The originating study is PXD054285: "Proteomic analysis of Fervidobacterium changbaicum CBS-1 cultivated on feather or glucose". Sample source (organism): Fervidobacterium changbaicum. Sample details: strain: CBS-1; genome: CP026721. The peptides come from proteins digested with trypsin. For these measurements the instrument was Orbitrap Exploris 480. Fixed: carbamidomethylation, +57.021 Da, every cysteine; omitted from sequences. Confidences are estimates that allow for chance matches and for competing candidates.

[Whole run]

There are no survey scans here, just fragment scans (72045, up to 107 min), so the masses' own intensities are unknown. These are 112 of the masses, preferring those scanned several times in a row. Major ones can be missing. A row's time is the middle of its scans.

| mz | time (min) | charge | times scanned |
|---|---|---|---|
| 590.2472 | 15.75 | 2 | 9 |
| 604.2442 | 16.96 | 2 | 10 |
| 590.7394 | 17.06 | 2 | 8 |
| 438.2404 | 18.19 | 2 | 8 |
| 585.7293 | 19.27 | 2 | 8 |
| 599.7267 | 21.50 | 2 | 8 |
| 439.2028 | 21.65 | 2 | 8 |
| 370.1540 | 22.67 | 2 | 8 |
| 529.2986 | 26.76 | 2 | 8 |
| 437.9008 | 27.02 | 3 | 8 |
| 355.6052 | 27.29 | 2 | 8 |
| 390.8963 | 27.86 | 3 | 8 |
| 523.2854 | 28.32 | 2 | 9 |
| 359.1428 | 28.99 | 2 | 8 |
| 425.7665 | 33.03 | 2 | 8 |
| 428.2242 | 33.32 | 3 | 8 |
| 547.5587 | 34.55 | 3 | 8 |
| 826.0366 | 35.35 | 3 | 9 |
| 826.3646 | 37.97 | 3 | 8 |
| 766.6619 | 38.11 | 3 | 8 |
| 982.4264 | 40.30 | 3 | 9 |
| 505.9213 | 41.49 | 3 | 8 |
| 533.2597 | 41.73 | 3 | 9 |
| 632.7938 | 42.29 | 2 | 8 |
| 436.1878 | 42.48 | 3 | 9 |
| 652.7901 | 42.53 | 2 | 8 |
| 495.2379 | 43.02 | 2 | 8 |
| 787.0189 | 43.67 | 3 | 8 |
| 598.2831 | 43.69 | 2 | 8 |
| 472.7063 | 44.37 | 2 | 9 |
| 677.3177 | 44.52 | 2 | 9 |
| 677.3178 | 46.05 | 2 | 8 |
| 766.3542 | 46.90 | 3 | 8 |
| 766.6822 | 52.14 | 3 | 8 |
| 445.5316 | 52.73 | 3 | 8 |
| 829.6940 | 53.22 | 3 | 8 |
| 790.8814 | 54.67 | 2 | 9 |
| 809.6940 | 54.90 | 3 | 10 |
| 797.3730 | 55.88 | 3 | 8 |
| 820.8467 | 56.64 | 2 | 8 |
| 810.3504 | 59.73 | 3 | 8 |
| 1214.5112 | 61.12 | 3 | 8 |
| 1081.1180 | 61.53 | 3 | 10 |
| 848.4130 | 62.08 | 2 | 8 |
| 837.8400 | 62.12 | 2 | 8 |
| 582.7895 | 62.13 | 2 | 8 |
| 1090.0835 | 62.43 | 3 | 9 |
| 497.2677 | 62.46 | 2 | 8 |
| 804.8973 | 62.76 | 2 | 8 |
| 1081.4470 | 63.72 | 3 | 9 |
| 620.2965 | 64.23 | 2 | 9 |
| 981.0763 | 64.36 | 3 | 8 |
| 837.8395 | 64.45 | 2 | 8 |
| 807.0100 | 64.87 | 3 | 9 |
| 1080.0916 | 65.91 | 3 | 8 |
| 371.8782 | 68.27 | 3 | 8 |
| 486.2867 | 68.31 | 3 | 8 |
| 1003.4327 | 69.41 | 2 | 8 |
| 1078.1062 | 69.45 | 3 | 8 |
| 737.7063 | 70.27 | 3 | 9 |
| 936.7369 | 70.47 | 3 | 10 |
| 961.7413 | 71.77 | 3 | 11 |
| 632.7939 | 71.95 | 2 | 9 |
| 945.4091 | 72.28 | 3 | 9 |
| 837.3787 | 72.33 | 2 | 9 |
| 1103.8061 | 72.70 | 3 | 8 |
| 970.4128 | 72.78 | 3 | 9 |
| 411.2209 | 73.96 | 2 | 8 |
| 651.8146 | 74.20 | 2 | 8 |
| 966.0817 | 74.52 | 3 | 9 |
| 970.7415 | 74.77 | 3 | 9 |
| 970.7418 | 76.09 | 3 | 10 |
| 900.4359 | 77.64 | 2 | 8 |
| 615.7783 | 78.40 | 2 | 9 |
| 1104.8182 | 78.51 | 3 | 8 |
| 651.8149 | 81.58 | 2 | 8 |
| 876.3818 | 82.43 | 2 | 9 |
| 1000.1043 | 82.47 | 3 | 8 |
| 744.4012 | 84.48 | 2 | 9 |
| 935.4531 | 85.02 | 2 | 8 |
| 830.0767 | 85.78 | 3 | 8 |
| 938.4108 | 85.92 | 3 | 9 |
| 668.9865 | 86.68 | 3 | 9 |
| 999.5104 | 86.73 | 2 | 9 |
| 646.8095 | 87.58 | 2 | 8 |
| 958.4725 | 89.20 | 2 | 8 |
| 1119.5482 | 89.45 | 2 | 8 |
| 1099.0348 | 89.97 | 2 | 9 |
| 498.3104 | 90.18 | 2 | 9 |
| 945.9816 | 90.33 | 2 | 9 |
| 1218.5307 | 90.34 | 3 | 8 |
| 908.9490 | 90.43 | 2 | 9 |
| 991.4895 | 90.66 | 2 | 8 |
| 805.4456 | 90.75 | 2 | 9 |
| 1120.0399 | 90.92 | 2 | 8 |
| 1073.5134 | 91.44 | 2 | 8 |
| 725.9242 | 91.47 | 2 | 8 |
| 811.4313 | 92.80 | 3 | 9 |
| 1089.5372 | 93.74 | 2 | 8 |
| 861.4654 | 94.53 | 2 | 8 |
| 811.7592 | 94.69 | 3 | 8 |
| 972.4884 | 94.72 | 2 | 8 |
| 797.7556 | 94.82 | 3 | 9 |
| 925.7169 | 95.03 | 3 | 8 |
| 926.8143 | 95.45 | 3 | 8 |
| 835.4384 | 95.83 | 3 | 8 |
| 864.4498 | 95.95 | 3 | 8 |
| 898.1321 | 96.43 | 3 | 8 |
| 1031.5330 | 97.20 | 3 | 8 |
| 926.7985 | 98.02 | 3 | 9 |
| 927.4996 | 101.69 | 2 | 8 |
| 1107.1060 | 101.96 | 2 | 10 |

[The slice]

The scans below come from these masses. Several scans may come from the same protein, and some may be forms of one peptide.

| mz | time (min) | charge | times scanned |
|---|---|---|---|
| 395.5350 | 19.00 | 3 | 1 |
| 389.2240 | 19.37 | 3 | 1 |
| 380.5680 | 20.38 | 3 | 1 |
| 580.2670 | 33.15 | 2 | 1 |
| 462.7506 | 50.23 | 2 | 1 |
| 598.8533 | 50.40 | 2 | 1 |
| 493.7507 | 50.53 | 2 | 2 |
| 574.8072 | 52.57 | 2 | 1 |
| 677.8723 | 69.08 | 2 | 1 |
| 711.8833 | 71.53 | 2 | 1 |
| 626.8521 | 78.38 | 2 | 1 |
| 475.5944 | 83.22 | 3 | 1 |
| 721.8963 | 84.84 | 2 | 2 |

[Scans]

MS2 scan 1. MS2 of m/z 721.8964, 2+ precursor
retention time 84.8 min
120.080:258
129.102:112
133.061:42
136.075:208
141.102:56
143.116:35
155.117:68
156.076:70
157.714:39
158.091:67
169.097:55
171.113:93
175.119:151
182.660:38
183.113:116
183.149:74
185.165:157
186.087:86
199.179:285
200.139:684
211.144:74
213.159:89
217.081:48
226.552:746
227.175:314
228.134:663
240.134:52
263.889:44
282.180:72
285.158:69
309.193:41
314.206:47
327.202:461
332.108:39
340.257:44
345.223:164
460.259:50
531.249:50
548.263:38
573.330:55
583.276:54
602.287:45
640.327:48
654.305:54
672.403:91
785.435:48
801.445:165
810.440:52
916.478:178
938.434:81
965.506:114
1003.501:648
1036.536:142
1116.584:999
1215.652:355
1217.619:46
Top hit: NLVLSDEVLDAVR (prob. 99%)
Protein: endopeptidase La (CBS1_07425, A0ABX5QT59)
Fragment annotation: 175.12: y1, 345.22: y3, 573.33: y5, 672.40: y6, 801.45: y7, 916.48: y8, 1003.50: y9, 1116.58: y10, 1215.65: y11, 228.13: b2, 327.20: b3, 158.09: y1-NH3, 309.19: b3-H2O, 200.14: a2, 143.12: internal AV-CO, 171.11: internal AV, 185.17: internal LV-CO, 213.16: internal LV, 332.11: internal SDE

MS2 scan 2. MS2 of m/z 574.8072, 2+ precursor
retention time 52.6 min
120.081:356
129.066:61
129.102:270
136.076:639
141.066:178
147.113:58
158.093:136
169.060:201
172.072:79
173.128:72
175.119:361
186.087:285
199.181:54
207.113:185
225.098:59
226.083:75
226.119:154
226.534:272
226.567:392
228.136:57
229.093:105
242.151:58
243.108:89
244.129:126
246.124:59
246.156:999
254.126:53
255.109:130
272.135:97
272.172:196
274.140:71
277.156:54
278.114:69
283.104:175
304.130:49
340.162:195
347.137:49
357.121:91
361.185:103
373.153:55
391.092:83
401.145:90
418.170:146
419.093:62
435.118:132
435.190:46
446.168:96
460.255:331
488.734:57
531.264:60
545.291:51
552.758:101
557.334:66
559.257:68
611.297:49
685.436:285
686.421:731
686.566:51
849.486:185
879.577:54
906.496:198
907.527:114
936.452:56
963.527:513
Top hit: ANGGYLIVDAR (prob. 99%)
Protein: endopeptidase La (CBS1_07425, A0ABX5QT59)
Fragment annotation: 175.12: y1, 246.16: y2, 361.19: y3, 460.26: y4, 686.42: y6, 849.49: y7, 906.50: y8, 963.53: y9, 186.09: b2, 243.11: b3, 169.06: b2-NH3, 225.10: b3-H2O, 226.08: b3-NH3, 283.10: b4-NH3, 446.17: b5-NH3, 559.26: b6-NH3, 158.09: a2, 172.07: internal NG, 229.09: internal NGG, 277.16: internal YL, 278.11: internal GGY, 136.08: imm Y

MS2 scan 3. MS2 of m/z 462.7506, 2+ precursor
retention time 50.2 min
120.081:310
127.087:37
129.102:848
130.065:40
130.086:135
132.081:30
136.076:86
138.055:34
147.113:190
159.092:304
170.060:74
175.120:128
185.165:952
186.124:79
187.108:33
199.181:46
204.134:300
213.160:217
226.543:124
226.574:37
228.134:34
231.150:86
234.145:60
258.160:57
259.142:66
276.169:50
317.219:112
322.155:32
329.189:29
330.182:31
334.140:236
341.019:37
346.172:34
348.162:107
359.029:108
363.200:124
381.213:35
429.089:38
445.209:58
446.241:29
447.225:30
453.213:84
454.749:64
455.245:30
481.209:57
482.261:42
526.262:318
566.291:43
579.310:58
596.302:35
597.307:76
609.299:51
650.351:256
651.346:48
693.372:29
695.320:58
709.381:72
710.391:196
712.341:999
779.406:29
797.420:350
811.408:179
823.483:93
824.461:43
Top hit: IVWYSTR (prob. 99%)
Protein: endopeptidase La (CBS1_07425, A0ABX5QT59)
Fragment annotation: 175.12: y1, 276.17: y2, 363.20: y3, 526.26: y4, 712.34: y5, 811.41: y6, 213.16: b2, 258.16: y2-H2O, 259.14: y2-NH3, 346.17: y3-NH3, 695.32: y5-NH3, 348.16: y5-NH3++, 185.17: a2, 136.08: imm Y, 159.09: imm W
Likely also present: KFADFLGK [z=2] - 147.11: y1, 204.13: y2, 317.22: y3, 650.35: y6, 779.41: b7, 797.42: y7

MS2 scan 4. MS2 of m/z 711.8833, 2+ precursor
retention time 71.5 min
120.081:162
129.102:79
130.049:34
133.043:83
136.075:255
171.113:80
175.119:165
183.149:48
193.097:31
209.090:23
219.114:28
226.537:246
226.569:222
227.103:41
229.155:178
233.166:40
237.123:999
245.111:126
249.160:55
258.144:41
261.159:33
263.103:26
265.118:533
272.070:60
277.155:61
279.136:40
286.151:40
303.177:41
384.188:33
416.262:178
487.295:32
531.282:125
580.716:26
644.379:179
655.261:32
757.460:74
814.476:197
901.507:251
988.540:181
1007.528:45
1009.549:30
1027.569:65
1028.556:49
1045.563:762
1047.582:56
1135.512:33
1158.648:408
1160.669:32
Top hit: TYLGSSGILDIQR (prob. 99%)
Protein: endopeptidase La (CBS1_07425, A0ABX5QT59)
Fragment annotation: 175.12: y1, 303.18: y2, 416.26: y3, 531.28: y4, 644.38: y5, 757.46: y6, 814.48: y7, 901.51: y8, 988.54: y9, 1045.56: y10, 1158.65: y11, 265.12: b2, 286.15: y2-NH3, 237.12: a2, 171.11: internal LG, 249.16: internal YL-CO, 258.14: internal LGS, 277.16: internal YL, 136.08: imm Y

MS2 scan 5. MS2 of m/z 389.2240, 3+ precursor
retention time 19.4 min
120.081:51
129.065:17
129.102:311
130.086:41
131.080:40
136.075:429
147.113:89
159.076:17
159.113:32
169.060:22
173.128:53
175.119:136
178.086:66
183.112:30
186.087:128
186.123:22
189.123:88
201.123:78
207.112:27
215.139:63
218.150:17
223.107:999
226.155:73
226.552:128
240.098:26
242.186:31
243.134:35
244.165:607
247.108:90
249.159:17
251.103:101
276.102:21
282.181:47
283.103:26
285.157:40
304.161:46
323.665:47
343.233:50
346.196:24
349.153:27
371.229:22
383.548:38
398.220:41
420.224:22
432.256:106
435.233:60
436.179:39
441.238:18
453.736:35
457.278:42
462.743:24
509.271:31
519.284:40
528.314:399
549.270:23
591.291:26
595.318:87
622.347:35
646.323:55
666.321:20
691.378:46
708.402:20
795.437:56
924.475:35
Top hit: KLESLYKER (prob. 99%)
Protein: endopeptidase La (CBS1_07425, A0ABX5QT59)
Fragment annotation: 175.12: y1, 304.16: y2, 432.26: y3, 595.32: y4, 708.40: y5, 795.44: y6, 398.22: y6++, 924.48: y7, 462.74: y7++, 519.28: y8++, 242.19: b2, 371.23: b3, 691.38: y5-NH3, 453.74: y7-H2O++, 441.24: b4-NH3, 343.23: a3, 383.55: precursor-NH3+++, 136.08: imm Y

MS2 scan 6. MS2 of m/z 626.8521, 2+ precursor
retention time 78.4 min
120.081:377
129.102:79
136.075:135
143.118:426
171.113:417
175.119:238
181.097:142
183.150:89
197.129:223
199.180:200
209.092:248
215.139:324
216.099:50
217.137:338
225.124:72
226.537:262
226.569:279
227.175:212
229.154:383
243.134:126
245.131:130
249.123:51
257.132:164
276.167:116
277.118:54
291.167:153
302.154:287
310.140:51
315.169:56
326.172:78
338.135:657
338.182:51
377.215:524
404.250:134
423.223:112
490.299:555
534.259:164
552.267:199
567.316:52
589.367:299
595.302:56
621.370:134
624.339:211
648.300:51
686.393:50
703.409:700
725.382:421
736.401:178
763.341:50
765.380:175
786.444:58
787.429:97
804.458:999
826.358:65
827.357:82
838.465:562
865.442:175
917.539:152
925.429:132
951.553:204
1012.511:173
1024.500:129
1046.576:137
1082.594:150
Top hit: AVMILTGYLGSK (prob. 99%)
Protein: endopeptidase La (CBS1_07425, A0ABX5QT59)
Fragment annotation: 291.17: y3, 404.25: y4, 567.32: y5, 624.34: y6, 725.38: y7, 838.47: y8, 951.55: y9, 1082.59: y10, 171.11: b2, 302.15: b3, 686.39: b7, 129.10: y1-H2O, 143.12: a2, 136.08: imm Y

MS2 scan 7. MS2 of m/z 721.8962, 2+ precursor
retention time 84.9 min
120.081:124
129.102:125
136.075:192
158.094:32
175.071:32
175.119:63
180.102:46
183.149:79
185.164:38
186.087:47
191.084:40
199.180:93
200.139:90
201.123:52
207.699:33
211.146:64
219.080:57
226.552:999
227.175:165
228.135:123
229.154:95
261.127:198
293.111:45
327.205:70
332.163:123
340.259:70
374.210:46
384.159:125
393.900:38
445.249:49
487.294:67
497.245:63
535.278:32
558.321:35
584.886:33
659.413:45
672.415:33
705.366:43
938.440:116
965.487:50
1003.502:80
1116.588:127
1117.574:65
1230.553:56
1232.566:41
Same precursor as scan 1 and at about the same time. The peaks in common include that scan's b2, b3, y1, y6, y9 and y10.
Top hit: NLVLSDEVLDAVR (prob. 90%)
Protein: endopeptidase La (CBS1_07425, A0ABX5QT59)
Fragment annotation: 175.12: y1, 672.42: y6, 1003.50: y9, 1116.59: y10, 228.14: b2, 327.21: b3, 158.09: y1-NH3, 200.14: a2

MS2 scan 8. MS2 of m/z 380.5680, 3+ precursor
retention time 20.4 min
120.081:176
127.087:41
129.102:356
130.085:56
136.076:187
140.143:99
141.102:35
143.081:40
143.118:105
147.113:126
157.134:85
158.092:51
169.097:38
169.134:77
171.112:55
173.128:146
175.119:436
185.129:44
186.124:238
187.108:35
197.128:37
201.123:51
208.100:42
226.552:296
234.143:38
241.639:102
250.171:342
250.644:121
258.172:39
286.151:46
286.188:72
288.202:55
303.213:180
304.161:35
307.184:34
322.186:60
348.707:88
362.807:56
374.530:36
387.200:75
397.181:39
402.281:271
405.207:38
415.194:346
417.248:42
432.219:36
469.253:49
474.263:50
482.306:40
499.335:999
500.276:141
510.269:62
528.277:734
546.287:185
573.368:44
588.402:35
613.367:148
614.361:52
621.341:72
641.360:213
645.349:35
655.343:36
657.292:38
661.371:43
Top hit: EREILPVKR (prob. 99%)
Protein: endopeptidase La (CBS1_07425, A0ABX5QT59)
Fragment annotation: 175.12: y1, 303.21: y2, 402.28: y3, 499.34: y4, 250.17: y4++, 286.15: b2, 415.19: b3, 208.10: b3++, 528.28: b4, 641.36: b5, 158.09: y1-NH3, 286.19: y2-NH3, 482.31: y4-NH3, 397.18: b3-H2O, 510.27: b4-H2O, 387.20: a3, 613.37: a5, 169.13: internal PV-CO, 197.13: internal PV

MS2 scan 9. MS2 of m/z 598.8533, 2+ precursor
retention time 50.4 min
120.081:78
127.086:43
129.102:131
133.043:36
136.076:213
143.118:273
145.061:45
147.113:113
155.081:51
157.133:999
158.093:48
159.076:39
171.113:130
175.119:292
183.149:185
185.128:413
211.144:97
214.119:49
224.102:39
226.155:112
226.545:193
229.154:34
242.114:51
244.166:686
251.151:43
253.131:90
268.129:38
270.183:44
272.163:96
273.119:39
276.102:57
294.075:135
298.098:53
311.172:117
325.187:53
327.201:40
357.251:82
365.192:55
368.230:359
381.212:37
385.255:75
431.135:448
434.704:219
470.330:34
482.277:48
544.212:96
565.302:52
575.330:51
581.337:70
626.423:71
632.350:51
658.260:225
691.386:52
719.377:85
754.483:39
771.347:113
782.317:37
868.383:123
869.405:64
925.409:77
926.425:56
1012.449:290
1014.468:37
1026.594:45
Top hit: GLTGNQGVIIPK (prob. 99%)
Protein: endopeptidase La (CBS1_07425, A0ABX5QT59)
Fragment annotation: 147.11: y1, 244.17: y2, 357.25: y3, 470.33: y4, 626.42: y6, 754.48: y7, 1026.59: y10, 171.11: b2, 272.16: b3, 129.10: y1-H2O, 226.16: y2-H2O, 311.17: b4-H2O, 143.12: a2, 270.18: internal GVI, 273.12: internal TGN

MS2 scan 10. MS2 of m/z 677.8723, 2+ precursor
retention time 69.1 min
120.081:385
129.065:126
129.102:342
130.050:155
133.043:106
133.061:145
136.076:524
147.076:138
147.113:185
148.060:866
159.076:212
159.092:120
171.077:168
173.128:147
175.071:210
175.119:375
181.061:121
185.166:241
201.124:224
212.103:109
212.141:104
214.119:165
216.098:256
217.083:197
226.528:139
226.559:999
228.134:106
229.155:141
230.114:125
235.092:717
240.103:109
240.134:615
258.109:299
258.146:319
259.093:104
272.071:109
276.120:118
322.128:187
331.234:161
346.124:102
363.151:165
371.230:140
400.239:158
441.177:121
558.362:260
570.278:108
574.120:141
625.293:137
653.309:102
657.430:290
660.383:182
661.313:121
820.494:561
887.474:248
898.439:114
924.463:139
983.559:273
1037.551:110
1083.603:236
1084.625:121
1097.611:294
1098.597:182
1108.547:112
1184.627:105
Top hit: GTVNYYVVQALK (prob. 99%)
Protein: endopeptidase La (CBS1_07425, A0ABX5QT59)
Fragment annotation: 147.11: y1, 331.23: y3, 558.36: y5, 657.43: y6, 820.49: y7, 983.56: y8, 1097.61: y9, 159.08: b2, 258.15: b3, 129.10: y1-H2O, 240.13: b3-H2O, 441.18: internal NYY, 136.08: imm Y

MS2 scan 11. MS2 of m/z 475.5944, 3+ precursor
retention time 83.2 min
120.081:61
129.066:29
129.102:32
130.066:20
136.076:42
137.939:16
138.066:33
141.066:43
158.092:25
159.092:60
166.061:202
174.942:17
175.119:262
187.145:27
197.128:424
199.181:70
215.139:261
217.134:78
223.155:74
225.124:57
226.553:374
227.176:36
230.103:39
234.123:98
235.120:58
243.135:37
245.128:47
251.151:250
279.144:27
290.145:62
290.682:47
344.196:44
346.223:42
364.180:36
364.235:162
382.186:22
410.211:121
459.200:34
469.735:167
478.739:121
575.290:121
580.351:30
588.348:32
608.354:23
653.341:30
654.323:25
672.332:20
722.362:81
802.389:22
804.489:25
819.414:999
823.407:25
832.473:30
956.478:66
Top hit: ELLIHPFVWDR (prob. 99%)
Protein: endopeptidase La (CBS1_07425, A0ABX5QT59)
Fragment annotation: 175.12: y1, 290.15: y2, 575.29: y4, 722.36: y5, 819.41: y6, 410.21: y6++, 956.48: y7, 478.74: y7++, 243.14: b2, 158.09: y1-NH3, 459.20: y3-NH3, 230.10: y3-NH3++, 279.14: y4-H2O++, 802.39: y6-NH3, 469.74: y7-H2O++, 225.12: b2-H2O, 588.35: b5-H2O, 832.47: b7-H2O, 215.14: a2, 199.18: internal LL-CO, 217.13: internal PF-CO, 223.16: internal IH-CO, 227.18: internal LL, 235.12: internal HP, 245.13: internal PF, 251.15: internal IH, 344.20: internal PFV, 364.24: internal LIH, 382.19: internal HPF, 120.08: imm F, 159.09: imm W

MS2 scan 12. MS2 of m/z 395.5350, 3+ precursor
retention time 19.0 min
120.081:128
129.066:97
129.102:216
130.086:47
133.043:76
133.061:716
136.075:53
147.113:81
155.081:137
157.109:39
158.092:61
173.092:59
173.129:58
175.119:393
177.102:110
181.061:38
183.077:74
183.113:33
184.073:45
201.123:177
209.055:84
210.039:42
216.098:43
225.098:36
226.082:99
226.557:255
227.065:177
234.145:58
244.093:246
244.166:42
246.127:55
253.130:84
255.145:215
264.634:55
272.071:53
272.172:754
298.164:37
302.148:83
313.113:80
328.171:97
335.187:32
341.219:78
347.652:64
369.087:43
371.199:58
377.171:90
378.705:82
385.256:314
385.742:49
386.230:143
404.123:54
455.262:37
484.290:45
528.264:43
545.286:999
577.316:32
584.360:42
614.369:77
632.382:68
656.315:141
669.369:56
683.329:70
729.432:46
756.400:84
Top hit: EADLSGQIHSK (prob. 90%)
Protein: endopeptidase La (CBS1_07425, A0ABX5QT59)
Fragment annotation: 147.11: y1, 234.15: y2, 371.20: y3, 484.29: y4, 669.37: y6, 335.19: y6++, 756.40: y7, 378.71: y7++, 129.10: y1-H2O, 130.09: y1-NH3, 177.10: y3-H2O++, 298.16: y5-NH3++, 183.08: b2-H2O, 173.09: a2

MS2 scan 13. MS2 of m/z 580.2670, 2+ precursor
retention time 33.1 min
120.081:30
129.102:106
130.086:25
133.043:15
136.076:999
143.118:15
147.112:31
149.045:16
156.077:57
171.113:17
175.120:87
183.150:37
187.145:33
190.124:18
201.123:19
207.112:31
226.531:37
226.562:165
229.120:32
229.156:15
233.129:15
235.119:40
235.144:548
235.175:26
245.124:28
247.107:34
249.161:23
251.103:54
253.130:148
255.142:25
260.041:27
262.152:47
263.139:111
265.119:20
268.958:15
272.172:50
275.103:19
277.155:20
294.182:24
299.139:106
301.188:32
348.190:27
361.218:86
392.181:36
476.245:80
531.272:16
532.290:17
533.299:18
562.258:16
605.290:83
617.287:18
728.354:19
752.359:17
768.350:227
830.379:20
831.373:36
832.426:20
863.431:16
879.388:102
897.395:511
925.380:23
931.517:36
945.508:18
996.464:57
Top hit: YVEYEDVSR (prob. 99%)
Protein: endopeptidase La (CBS1_07425, A0ABX5QT59)
Fragment annotation: 175.12: y1, 262.15: y2, 361.22: y3, 476.25: y4, 605.29: y5, 768.35: y6, 897.40: y7, 996.46: y8, 263.14: b2, 392.18: b3, 879.39: y7-H2O, 245.12: b2-H2O, 235.14: a2, 201.12: internal VE-CO, 229.12: internal VE, 136.08: imm Y

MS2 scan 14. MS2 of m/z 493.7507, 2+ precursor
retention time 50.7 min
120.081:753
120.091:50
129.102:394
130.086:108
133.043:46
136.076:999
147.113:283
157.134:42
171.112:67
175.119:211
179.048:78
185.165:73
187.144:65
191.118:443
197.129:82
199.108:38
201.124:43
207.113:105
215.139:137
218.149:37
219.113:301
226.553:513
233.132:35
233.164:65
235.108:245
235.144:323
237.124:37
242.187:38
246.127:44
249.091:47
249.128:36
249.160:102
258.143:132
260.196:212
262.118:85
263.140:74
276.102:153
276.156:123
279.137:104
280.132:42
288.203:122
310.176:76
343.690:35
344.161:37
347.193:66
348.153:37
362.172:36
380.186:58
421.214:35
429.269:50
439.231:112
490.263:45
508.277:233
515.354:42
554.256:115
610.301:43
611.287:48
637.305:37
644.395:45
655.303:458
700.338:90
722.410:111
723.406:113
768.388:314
Top hit: AFITDYTR (prob. 98%)
Protein: endopeptidase La (CBS1_07425, A0ABX5QT59)
Fragment annotation: 175.12: y1, 439.23: y3, 554.26: y4, 655.30: y5, 768.39: y6, 219.11: b2, 191.12: a2, 187.14: internal IT-CO, 197.13: internal IT-H2O, 215.14: internal IT, 120.08: imm F, 136.08: imm Y

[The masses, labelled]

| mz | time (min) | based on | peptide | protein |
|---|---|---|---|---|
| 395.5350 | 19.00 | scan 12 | EADLSGQIHSK | endopeptidase La (A0ABX5QT59) |
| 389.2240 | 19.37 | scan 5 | KLESLYKER | endopeptidase La (A0ABX5QT59) |
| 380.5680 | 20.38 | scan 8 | EREILPVKR | endopeptidase La (A0ABX5QT59) |
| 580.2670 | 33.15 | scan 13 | YVEYEDVSR | endopeptidase La (A0ABX5QT59) |
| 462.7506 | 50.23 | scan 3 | IVWYSTR | endopeptidase La (A0ABX5QT59) |
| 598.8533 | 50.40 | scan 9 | GLTGNQGVIIPK | endopeptidase La (A0ABX5QT59) |
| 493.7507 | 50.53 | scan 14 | AFITDYTR | endopeptidase La (A0ABX5QT59) |
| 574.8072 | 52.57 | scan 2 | ANGGYLIVDAR | endopeptidase La (A0ABX5QT59) |
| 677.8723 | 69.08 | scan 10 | GTVNYYVVQALK | endopeptidase La (A0ABX5QT59) |
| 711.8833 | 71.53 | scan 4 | TYLGSSGILDIQR | endopeptidase La (A0ABX5QT59) |
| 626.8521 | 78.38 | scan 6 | AVMILTGYLGSK | endopeptidase La (A0ABX5QT59) |
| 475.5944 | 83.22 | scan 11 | ELLIHPFVWDR | endopeptidase La (A0ABX5QT59) |
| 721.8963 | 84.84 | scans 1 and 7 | NLVLSDEVLDAVR | endopeptidase La (A0ABX5QT59) |

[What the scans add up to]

- Scans 1, 2, 3, 4, 5, 6, 7, 8, 9, 10, 11, 12, 13 and 14: 13 peptides of endopeptidase La (CBS1_07425, A0ABX5QT59). These scans cover residues 223-231, 347-368, 451-467, 473-479, 512-520, 580-615, 696-707, 712-724 and 760-771 of its 793 residues.